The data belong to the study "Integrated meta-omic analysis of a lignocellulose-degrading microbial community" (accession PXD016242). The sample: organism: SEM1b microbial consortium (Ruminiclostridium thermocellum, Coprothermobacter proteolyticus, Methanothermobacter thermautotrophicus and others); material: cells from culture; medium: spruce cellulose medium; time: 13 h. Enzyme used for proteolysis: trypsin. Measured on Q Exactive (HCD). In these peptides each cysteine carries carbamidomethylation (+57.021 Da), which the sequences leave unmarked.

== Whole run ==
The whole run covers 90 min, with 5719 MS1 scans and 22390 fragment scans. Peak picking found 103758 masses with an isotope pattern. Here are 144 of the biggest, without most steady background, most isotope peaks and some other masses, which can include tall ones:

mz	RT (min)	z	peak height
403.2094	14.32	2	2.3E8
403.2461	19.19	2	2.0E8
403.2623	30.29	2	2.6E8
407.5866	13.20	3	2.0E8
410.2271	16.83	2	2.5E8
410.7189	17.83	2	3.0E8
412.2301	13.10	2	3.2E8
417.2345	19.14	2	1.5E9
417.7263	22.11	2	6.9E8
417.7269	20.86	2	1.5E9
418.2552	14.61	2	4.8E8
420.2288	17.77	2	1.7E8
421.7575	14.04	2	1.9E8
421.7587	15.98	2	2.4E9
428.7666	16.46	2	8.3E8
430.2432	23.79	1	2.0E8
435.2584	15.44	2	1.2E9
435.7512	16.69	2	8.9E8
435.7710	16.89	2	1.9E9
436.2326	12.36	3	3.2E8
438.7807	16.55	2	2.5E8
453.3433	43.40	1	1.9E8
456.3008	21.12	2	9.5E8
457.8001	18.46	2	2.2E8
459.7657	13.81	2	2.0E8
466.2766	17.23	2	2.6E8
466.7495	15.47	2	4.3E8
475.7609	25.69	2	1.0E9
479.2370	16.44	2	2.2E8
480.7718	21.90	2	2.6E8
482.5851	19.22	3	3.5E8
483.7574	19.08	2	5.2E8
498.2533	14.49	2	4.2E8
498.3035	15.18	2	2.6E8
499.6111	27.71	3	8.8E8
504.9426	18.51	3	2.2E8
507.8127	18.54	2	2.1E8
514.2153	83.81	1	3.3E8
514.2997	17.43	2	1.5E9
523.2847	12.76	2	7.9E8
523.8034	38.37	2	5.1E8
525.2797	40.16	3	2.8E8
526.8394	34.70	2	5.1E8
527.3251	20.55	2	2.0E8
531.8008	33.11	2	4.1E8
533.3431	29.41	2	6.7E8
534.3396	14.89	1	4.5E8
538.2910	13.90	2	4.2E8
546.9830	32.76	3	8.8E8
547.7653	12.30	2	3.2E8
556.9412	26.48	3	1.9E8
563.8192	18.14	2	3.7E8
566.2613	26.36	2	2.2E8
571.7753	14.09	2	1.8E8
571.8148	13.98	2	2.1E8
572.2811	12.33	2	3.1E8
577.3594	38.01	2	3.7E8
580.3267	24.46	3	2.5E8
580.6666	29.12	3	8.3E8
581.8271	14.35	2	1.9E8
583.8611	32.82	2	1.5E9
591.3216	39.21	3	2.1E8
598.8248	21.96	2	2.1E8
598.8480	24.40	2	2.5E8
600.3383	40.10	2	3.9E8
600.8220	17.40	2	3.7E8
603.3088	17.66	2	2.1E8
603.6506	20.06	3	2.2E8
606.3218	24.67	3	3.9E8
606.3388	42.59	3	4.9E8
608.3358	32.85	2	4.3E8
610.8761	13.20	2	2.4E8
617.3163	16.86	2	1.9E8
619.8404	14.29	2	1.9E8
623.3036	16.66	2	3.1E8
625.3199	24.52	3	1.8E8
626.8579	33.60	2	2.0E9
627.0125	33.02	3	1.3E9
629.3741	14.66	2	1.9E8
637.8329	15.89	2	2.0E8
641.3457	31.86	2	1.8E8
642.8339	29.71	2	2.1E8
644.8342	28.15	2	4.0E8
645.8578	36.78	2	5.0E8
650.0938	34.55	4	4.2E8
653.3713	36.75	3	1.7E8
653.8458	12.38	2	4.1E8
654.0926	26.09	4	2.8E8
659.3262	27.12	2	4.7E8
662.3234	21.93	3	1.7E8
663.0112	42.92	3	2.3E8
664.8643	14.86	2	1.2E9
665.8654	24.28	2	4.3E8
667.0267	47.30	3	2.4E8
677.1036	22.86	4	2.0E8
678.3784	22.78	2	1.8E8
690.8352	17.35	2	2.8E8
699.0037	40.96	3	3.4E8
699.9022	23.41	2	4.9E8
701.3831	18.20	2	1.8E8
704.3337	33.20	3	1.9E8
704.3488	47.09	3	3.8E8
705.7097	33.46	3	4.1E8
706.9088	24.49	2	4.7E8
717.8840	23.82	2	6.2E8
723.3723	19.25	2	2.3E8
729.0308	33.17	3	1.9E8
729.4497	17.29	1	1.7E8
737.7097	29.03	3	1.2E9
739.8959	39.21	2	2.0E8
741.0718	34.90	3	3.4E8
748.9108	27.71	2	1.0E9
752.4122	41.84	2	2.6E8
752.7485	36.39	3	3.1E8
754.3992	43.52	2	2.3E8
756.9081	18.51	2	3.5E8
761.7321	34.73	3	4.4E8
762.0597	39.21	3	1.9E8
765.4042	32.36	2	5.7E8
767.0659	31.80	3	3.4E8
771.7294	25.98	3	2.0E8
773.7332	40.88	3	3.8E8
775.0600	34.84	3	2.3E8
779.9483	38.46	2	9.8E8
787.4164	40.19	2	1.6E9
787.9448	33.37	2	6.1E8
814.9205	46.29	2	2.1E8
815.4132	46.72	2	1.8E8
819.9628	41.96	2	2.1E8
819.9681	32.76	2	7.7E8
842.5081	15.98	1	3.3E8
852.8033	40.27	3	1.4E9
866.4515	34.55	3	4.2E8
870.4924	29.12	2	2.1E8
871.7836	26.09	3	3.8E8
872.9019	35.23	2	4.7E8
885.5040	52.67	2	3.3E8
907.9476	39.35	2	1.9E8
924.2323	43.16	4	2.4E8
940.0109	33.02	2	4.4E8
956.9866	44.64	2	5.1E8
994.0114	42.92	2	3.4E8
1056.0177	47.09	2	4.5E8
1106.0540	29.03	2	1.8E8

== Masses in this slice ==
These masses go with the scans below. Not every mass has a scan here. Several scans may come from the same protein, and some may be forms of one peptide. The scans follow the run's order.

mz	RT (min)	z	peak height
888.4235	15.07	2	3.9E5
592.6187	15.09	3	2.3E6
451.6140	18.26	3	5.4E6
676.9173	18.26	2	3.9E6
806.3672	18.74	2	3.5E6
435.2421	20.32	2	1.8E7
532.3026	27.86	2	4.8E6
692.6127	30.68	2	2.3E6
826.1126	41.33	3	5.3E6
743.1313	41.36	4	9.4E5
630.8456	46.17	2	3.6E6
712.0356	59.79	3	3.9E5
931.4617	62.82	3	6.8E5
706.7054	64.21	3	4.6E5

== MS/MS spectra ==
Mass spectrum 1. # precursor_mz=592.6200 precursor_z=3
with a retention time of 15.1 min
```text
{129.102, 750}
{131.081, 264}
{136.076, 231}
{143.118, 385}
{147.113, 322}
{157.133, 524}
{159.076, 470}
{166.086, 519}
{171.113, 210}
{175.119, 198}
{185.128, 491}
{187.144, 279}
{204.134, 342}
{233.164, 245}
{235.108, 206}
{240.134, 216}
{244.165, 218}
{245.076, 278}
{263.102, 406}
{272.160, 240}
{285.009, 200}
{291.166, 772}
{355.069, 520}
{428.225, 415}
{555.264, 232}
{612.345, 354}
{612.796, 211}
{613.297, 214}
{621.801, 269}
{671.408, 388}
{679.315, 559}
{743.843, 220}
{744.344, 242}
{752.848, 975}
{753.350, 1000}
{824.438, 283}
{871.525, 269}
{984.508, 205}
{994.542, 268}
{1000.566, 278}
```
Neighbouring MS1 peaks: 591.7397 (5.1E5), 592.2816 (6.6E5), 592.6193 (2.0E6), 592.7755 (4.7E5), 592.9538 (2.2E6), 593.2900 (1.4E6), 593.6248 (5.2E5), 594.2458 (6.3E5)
Rank 1: TGIFDEEDEKALHSGK, probability 99%
From: Xanthine/uracil/vitamin C permease (Cthe_1251, A3DEV4, Acetivibrio thermocellus)
Peak labels: 129.102 is y_1-18; 131.081 is a_2; 143.118 is internal GI-28; 147.113 is y_1; 157.133 is internal AL-28; 159.076 is b_2; 171.113 is internal GI; 185.128 is internal AL; 204.134 is y_2; 235.108 is internal FD-28; 244.165 is a_3; 245.076 is internal DE; 263.102 is internal FD; 272.160 is b_3; 291.166 is y_3; 428.225 is y_4; 612.345 is y_6; 612.796 is y_11-18^2; 613.297 is y_11-18^2+i; 621.801 is y_11^2; 679.315 is y_12^2; 743.843 is y_13-18^2; 744.344 is y_13-18^2+i; 752.848 is y_13^2; 753.350 is y_13^2+i; 984.508 is y_9

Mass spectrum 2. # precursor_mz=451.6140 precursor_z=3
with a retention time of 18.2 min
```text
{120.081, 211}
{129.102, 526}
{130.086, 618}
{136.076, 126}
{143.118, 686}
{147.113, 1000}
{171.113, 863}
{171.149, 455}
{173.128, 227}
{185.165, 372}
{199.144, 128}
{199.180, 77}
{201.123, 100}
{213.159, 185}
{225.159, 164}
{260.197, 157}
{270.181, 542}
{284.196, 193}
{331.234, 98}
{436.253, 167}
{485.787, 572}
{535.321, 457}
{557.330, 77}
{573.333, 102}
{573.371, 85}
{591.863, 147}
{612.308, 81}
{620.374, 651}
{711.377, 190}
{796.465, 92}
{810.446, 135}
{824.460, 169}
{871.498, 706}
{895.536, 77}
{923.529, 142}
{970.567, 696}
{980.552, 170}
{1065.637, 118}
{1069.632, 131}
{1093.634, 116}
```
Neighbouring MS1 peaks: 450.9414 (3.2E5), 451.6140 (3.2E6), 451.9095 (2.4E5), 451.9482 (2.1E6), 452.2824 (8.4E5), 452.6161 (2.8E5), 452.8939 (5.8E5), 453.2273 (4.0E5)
Rank 1: IGLVVGTRPEAIK, probability 99%
From: UDP-N-acetylglucosamine 2-epimerase (non-hydrolyzing) (COPRO5265_0718, B5Y8G9, Coprothermobacter proteolyticus)
Peak labels: 129.102 is y_1-18; 130.086 is y_1-17; 143.118 is a_2; 147.113 is y_1; 171.113 is b_2; 171.149 is internal VV-28; 185.165 is internal LV-28; 199.144 is internal VV; 213.159 is internal LV; 260.197 is y_2; 270.181 is internal GLV; 284.196 is b_3; 331.234 is y_3; 436.253 is y_8^2; 485.787 is y_9^2; 535.321 is y_10^2; 557.330 is y_5; 591.863 is y_11^2; 620.374 is y_12^2; 796.465 is y_7-18; 871.498 is y_8; 970.567 is y_9; 1065.637 is a_11; 1069.632 is y_10; 1093.634 is b_11

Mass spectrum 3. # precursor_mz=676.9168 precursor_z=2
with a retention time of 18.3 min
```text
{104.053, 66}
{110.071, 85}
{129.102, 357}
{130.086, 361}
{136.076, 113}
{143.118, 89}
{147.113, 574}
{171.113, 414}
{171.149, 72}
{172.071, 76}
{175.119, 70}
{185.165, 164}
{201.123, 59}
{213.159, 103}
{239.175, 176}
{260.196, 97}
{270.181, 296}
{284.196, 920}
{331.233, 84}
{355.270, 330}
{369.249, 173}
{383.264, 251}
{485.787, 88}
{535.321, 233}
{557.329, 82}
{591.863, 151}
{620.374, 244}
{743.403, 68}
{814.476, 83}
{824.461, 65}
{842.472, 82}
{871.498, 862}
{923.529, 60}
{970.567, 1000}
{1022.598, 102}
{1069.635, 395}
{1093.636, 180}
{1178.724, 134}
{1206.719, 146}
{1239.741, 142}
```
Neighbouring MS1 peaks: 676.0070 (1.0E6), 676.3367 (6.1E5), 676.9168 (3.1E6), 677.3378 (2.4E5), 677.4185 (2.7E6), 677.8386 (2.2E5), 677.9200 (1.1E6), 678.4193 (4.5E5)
Same neutral mass as scan 2, at another charge and at about the same time. Shared peaks include that scan's y_5, y_8, y_9, y_9^2, y_10, y_10^2, y_11^2 and y_12^2.
Rank 1: IGLVVGTRPEAIK, probability 99%
From: UDP-N-acetylglucosamine 2-epimerase (non-hydrolyzing) (COPRO5265_0718, B5Y8G9, Coprothermobacter proteolyticus)
Peak labels: 129.102 is y_1-18; 130.086 is y_1-17; 143.118 is a_2; 147.113 is y_1; 171.113 is b_2; 185.165 is internal LV-28; 213.159 is internal LV; 260.196 is y_2; 270.181 is internal GLV; 284.196 is b_3; 331.233 is y_3; 355.270 is a_4; 369.249 is internal GLVV; 383.264 is b_4; 485.787 is y_9^2; 535.321 is y_10^2; 557.329 is y_5; 591.863 is y_11^2; 620.374 is y_12^2; 814.476 is y_7; 871.498 is y_8; 970.567 is y_9; 1022.598 is b_10; 1069.635 is y_10; 1093.636 is b_11; 1178.724 is a_12; 1206.719 is b_12; 1239.741 is y_12

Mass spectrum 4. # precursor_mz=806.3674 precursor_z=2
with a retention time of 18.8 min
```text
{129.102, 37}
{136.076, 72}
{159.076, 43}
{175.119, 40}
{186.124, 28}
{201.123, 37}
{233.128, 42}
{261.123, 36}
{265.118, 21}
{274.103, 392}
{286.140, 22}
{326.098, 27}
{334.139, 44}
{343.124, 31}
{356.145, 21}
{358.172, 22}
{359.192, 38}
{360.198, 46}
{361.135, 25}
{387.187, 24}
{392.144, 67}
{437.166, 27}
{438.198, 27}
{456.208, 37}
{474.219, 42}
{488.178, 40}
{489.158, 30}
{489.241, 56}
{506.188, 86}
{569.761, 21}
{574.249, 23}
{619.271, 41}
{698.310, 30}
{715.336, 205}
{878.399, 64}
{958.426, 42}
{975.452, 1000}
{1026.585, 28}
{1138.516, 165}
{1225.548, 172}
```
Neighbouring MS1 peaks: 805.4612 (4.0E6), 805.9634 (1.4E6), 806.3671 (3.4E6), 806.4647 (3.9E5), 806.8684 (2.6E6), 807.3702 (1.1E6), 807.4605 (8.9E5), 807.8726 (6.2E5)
Rank 1: TGDLSYPYPEEANR, probability 99%
From: UDP-N-acetylglucosamine 2-epimerase (non-hydrolyzing) (COPRO5265_0718, B5Y8G9, Coprothermobacter proteolyticus)
Peak labels: 136.076 is Y immonium; 159.076 is b_2; 175.119 is y_1; 201.123 is internal LS; 233.128 is internal YP-28; 261.123 is internal YP; 274.103 is b_3; 286.140 is internal GDL; 356.145 is internal PEE; 359.192 is a_4; 360.198 is y_3; 387.187 is b_4; 456.208 is b_5-18; 474.219 is b_5; 489.241 is y_4; 569.761 is y_9^2; 619.271 is b_6-18; 698.310 is y_6-17; 715.336 is y_6; 878.399 is y_7; 958.426 is y_8-17; 975.452 is y_8; 1138.516 is y_9; 1225.548 is y_10

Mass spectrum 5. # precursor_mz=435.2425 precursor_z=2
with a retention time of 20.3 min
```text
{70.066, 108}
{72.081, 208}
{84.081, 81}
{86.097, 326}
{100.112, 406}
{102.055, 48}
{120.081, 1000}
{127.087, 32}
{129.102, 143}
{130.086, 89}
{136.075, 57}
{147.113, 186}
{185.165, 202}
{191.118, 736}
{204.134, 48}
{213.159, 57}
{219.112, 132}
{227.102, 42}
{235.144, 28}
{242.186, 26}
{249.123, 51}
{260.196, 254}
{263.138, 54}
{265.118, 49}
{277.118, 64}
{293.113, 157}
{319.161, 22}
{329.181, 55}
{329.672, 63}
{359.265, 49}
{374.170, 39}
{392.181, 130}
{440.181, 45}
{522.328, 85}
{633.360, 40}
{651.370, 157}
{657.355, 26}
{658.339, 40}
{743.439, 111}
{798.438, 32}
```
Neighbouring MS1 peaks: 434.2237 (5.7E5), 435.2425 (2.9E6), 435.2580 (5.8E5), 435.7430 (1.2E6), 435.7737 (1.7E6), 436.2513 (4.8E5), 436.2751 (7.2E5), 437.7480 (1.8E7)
Rank 1: EYFAVIK, probability 60%; or something unlisted, probability 40%
From: DUF218 domain-containing protein (TEPIRE1_0439, F4LUM8, Tepidanaerobacter acetatoxydans), if the peptide is right
Peak labels: 72.081 is V immonium; 84.081 is K-17 immonium; 86.097 is L/I immonium; 102.055 is a_1; 120.081 is F immonium; 129.102 is y_1-18; 130.086 is y_1-17; 136.075 is Y immonium; 147.113 is y_1; 185.165 is internal VI-28; 191.118 is internal FA-28; 213.159 is internal VI; 219.112 is internal FA; 242.186 is y_2-18; 260.196 is y_2; 265.118 is a_2; 293.113 is b_2; 359.265 is y_3; 440.181 is b_3

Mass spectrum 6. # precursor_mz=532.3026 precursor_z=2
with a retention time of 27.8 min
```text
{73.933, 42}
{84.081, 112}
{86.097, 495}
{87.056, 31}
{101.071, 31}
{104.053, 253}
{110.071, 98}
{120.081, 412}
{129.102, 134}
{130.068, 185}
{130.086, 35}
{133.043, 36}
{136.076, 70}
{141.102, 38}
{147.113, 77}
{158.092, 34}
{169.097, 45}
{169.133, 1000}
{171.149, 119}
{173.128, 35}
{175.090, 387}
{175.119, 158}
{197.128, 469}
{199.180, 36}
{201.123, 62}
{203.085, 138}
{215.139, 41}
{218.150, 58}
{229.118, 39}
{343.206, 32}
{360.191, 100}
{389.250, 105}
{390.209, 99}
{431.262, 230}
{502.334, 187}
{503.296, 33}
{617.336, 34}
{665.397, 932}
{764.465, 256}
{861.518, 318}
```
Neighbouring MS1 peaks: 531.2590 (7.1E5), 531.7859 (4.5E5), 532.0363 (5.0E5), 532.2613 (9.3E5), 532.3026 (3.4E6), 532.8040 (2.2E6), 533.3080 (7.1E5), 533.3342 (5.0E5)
Rank 1: MAPVYLTLR, probability 99%
From: UDP-N-acetylglucosamine 2-epimerase (non-hydrolyzing) (COPRO5265_0718, B5Y8G9, Coprothermobacter proteolyticus)
Peak labels: 86.097 is L/I immonium; 104.053 is M immonium; 136.076 is Y immonium; 141.102 is internal AP-28; 158.092 is y_1-17; 169.097 is internal AP; 169.133 is internal PV-28; 175.090 is a_2; 175.119 is y_1; 197.128 is internal PV; 203.085 is b_2; 215.139 is internal LT; 360.191 is internal PVY; 389.250 is y_3; 431.262 is y_7^2; 502.334 is y_4; 665.397 is y_5; 764.465 is y_6; 861.518 is y_7

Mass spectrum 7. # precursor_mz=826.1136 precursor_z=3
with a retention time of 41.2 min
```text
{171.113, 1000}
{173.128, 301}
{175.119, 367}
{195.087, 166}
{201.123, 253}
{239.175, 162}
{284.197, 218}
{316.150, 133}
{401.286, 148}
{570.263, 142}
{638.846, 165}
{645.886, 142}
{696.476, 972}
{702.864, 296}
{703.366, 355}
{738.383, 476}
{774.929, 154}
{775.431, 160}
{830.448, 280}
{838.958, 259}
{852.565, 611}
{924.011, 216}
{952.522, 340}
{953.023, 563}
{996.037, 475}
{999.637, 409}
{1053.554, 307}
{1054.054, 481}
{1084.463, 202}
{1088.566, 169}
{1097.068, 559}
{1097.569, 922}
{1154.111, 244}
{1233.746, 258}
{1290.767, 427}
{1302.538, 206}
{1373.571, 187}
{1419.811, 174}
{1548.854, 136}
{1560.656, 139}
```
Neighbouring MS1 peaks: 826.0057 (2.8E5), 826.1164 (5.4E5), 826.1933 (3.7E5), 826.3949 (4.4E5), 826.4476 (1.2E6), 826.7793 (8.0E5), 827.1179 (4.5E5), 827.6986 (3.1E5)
Rank 1: VALSDSGGIQEEGPHFGVPVVLLR, probability 99%
From: UDP-N-acetylglucosamine 2-epimerase (non-hydrolyzing) (COPRO5265_0718, B5Y8G9, Coprothermobacter proteolyticus)
Peak labels: 171.113 is b_2; 173.128 is internal LS-28; 175.119 is y_1; 201.123 is internal LS; 284.197 is b_3; 316.150 is internal LSD; 401.286 is y_3; 645.886 is y_12^2; 696.476 is y_6; 774.929 is y_14^2; 775.431 is y_14^2+i; 830.448 is y_15-17^2; 838.958 is y_15^2; 852.565 is y_8; 924.011 is y_17^2; 952.522 is y_18^2; 953.023 is y_18^2+i; 996.037 is y_19^2; 999.637 is y_9; 1053.554 is y_20^2; 1054.054 is y_20^2+i; 1097.068 is y_21^2; 1097.569 is y_21^2+i; 1233.746 is y_11; 1290.767 is y_12; 1419.811 is y_13; 1548.854 is y_14

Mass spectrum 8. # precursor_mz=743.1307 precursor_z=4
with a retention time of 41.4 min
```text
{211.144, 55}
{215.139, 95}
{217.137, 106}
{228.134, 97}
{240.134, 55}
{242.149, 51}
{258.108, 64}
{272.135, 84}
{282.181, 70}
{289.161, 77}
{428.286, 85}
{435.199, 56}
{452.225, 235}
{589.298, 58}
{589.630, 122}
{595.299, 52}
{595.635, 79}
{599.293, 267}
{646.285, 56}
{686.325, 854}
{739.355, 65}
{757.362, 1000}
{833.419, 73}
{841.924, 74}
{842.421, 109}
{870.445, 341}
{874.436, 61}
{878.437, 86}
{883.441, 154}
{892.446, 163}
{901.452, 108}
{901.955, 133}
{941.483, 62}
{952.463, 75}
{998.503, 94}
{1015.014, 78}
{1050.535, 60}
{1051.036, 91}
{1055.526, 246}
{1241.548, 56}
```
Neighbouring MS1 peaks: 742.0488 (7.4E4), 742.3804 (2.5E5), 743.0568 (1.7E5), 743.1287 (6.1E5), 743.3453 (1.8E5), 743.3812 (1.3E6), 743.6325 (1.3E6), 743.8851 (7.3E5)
Rank 1: EQKYDLVLVHGDTTTTLGGALASFYNR, probability 90%
From: UDP-N-acetylglucosamine 2-epimerase (non-hydrolyzing) (COPRO5265_0718, B5Y8G9, Coprothermobacter proteolyticus)
Peak labels: 215.139 is internal TL; 228.134 is internal LGG; 242.149 is internal GAL; 258.108 is b_2; 272.135 is y_2-17; 289.161 is y_2; 435.199 is y_3-17; 452.225 is y_3; 599.293 is y_4; 646.285 is b_5-18; 686.325 is y_5; 739.355 is y_6-18; 757.362 is y_6; 841.924 is b_15-18^2; 842.421 is b_15-17^2; 870.445 is y_7; 892.446 is b_16-18^2; 901.452 is b_16^2; 901.955 is b_16^2+i; 941.483 is y_8; 998.503 is y_9; 1015.014 is b_19^2; 1050.535 is b_20^2; 1051.036 is b_20^2+i; 1055.526 is y_10

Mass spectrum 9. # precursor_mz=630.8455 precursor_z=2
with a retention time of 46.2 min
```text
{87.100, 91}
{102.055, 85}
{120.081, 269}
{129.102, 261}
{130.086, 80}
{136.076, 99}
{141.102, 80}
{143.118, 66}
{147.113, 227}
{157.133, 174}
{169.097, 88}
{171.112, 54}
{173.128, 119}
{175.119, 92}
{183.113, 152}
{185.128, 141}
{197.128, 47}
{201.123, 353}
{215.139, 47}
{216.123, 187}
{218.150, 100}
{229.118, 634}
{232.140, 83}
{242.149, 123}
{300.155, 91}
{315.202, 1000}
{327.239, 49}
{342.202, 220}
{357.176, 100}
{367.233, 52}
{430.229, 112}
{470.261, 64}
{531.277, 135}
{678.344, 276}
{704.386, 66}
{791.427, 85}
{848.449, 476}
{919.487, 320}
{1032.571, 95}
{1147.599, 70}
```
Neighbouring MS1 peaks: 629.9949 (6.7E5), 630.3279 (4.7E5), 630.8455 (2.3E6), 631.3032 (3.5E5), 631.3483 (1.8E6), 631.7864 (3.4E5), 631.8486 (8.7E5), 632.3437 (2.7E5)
Rank 1: LDLAGLFTDPAK, probability 99%
From: Xanthine/uracil/vitamin C permease (Cthe_1251, A3DEV4, Acetivibrio thermocellus)
Peak labels: 120.081 is F immonium; 129.102 is y_1-18; 130.086 is y_1-17; 141.102 is internal PA-28; 143.118 is internal GL-28; 147.113 is y_1; 157.133 is internal LA-28; 169.097 is internal PA; 171.112 is internal GL; 185.128 is internal LA; 201.123 is a_2; 218.150 is y_2; 229.118 is b_2; 242.149 is internal LAG; 300.155 is internal DLA; 315.202 is y_3; 342.202 is b_3; 357.176 is internal DLAG; 430.229 is y_4; 470.261 is b_5; 531.277 is y_5; 678.344 is y_6; 791.427 is y_7; 848.449 is y_8; 919.487 is y_9; 1032.571 is y_10; 1147.599 is y_11

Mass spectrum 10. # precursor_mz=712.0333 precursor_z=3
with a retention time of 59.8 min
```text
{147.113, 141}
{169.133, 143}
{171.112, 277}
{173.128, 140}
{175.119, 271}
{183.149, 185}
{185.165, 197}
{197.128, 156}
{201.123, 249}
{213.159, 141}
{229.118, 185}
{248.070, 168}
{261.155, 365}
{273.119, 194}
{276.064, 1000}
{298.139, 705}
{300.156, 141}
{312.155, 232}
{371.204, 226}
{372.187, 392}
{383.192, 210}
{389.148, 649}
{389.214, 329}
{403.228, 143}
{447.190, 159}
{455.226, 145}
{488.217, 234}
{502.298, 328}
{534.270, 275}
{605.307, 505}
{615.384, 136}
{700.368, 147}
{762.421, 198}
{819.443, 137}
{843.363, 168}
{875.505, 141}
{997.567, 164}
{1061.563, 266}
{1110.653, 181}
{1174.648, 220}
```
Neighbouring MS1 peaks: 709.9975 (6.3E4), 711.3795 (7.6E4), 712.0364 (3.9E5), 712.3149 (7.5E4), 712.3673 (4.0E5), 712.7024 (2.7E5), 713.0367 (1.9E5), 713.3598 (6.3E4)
Rank 1: DCLVTGNTVIDALM[+15.9949]IIQNK, probability 99%
From: UDP-N-acetylglucosamine 2-epimerase (non-hydrolyzing) (COPRO5265_0718, B5Y8G9, Coprothermobacter proteolyticus)
Peak labels: 147.113 is y_1; 173.128 is internal VT-28; 185.165 is internal LV-28; 201.123 is internal VT; 213.159 is internal LV; 229.118 is internal ID; 248.070 is a_2; 261.155 is y_2; 273.119 is internal TGN; 276.064 is b_2; 300.156 is internal IDA; 371.204 is y_3-18; 372.187 is y_3-17; 389.148 is b_3; 389.214 is y_3; 447.190 is internal DALM[+15.9949]; 488.217 is b_4; 502.298 is y_4; 615.384 is y_5; 762.421 is y_6; 843.363 is b_8-18; 875.505 is y_7; 997.567 is y_9-64; 1061.563 is y_9; 1110.653 is y_10-64; 1174.648 is y_10

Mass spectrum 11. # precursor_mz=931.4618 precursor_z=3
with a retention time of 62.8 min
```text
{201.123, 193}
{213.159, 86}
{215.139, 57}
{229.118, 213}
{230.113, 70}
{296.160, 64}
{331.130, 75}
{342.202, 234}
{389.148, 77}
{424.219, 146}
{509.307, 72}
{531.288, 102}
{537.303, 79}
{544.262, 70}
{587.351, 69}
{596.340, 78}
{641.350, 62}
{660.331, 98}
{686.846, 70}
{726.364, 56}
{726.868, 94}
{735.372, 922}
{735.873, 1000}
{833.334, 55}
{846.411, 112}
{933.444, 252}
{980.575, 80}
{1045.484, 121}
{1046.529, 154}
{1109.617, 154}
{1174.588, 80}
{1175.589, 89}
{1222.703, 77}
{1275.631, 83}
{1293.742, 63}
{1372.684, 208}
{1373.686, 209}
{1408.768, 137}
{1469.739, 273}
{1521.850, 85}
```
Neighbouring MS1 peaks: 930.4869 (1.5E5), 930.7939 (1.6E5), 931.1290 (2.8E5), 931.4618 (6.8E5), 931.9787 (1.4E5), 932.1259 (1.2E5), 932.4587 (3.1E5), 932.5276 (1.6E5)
Rank 1: VLTDDLCDILYPPTQLSWENLER as its M+2 isotope, probability 99%
From: UDP-N-acetylglucosamine 2-epimerase (non-hydrolyzing) (COPRO5265_0718, B5Y8G9, Coprothermobacter proteolyticus)
Peak labels: 201.123 is internal LS; 213.159 is b_2; 215.139 is internal LT; 229.118 is internal DL; 230.113 is internal TQ; 296.160 is internal PPT; 342.202 is internal DIL; 389.148 is internal DLC; 424.219 is internal PPTQ; 531.288 is y_4; 537.303 is internal PPTQL; 544.262 is b_5; 660.331 is y_5; 686.846 is y_11^2; 726.364 is y_12-18^2; 726.868 is y_12-18^2+i; 735.372 is y_12^2; 735.873 is y_12^2+i; 846.411 is y_6; 933.444 is y_7; 1045.484 is b_9; 1046.529 is y_8; 1174.588 is y_9; 1175.589 is y_9+i; 1275.631 is y_10; 1372.684 is y_11; 1373.686 is y_11+i; 1469.739 is y_12

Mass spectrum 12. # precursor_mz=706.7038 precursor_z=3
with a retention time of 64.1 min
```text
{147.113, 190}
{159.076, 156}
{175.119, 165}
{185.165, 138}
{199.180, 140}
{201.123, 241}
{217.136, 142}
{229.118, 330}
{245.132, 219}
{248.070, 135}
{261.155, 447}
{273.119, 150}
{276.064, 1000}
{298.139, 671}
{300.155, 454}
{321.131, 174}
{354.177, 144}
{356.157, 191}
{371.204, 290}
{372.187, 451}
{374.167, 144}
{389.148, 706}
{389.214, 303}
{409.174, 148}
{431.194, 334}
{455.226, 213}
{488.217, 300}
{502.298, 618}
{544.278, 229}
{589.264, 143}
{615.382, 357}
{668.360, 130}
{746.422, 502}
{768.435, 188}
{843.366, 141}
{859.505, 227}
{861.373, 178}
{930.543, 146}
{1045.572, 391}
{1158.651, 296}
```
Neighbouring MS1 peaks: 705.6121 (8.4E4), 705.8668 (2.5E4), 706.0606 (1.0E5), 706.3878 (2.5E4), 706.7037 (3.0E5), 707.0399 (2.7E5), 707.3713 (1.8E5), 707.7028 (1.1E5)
Against scan 10, this peptide measures about 15.99 Da lighter. The peaks in common include that scan's b_2, b_3, b_4, y_1, y_2, y_3, y_4 and y_5. Moved by the same mass: that scan's y_6 to 746.422, y_7 to 859.505, y_9 to 1045.572, y_10 to 1158.651.
Rank 1: DCLVTGNTVIDALMIIQNK, probability 99%
From: UDP-N-acetylglucosamine 2-epimerase (non-hydrolyzing) (COPRO5265_0718, B5Y8G9, Coprothermobacter proteolyticus)
Peak labels: 147.113 is y_1; 159.076 is internal TG; 201.123 is internal VT; 217.136 is internal LM-28; 229.118 is internal ID; 245.132 is internal LM; 248.070 is a_2; 261.155 is y_2; 273.119 is internal TGN; 276.064 is b_2; 300.155 is internal IDA; 371.204 is y_3-18; 372.187 is y_3-17; 374.167 is internal TGNT; 389.148 is b_3; 389.214 is y_3; 431.194 is internal DALM; 488.217 is b_4; 502.298 is y_4; 589.264 is b_5; 615.382 is y_5; 668.360 is y_18^3; 746.422 is y_6; 843.366 is b_8-18; 859.505 is y_7; 861.373 is b_8; 930.543 is y_8; 1045.572 is y_9; 1158.651 is y_10

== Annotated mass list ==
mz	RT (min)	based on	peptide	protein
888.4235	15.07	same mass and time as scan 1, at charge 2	TGIFDEEDEKALHSGK	Xanthine/uracil/vitamin C permease (A3DEV4)
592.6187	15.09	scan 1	TGIFDEEDEKALHSGK	Xanthine/uracil/vitamin C permease (A3DEV4)
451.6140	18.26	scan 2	IGLVVGTRPEAIK	UDP-N-acetylglucosamine 2-epimerase (non-hydrolyzing) (B5Y8G9)
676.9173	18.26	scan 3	IGLVVGTRPEAIK	UDP-N-acetylglucosamine 2-epimerase (non-hydrolyzing) (B5Y8G9)
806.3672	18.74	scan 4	TGDLSYPYPEEANR	UDP-N-acetylglucosamine 2-epimerase (non-hydrolyzing) (B5Y8G9)
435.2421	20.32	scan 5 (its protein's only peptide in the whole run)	EYFAVIK (uncertain)	DUF218 domain-containing protein (F4LUM8), if the peptide is right (rests on one peptide)
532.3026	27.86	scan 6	MAPVYLTLR	UDP-N-acetylglucosamine 2-epimerase (non-hydrolyzing) (B5Y8G9)
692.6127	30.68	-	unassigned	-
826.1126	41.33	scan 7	VALSDSGGIQEEGPHFGVPVVLLR	UDP-N-acetylglucosamine 2-epimerase (non-hydrolyzing) (B5Y8G9)
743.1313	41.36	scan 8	EQKYDLVLVHGDTTTTLGGALASFYNR	UDP-N-acetylglucosamine 2-epimerase (non-hydrolyzing) (B5Y8G9)
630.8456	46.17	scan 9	LDLAGLFTDPAK	Xanthine/uracil/vitamin C permease (A3DEV4)
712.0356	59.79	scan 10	DCLVTGNTVIDALM[+15.9949]IIQNK	UDP-N-acetylglucosamine 2-epimerase (non-hydrolyzing) (B5Y8G9)
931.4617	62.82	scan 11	VLTDDLCDILYPPTQLSWENLER as its M+2 isotope	UDP-N-acetylglucosamine 2-epimerase (non-hydrolyzing) (B5Y8G9)
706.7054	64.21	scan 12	DCLVTGNTVIDALMIIQNK	UDP-N-acetylglucosamine 2-epimerase (non-hydrolyzing) (B5Y8G9)

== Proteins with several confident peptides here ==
- Scans 1 and 9: 2 peptides of Xanthine/uracil/vitamin C permease (Cthe_1251, A3DEV4, Acetivibrio thermocellus). These scans cover residues 248-259 and 289-304 of its 465 residues.
- Scans 2, 3, 4, 6, 7, 8, 10, 11 and 12: 7 peptides of UDP-N-acetylglucosamine 2-epimerase (non-hydrolyzing) (COPRO5265_0718, B5Y8G9, Coprothermobacter proteolyticus). These scans cover residues 8-29, 87-113, 125-161, 168-186 and 275-298 of its 376 residues.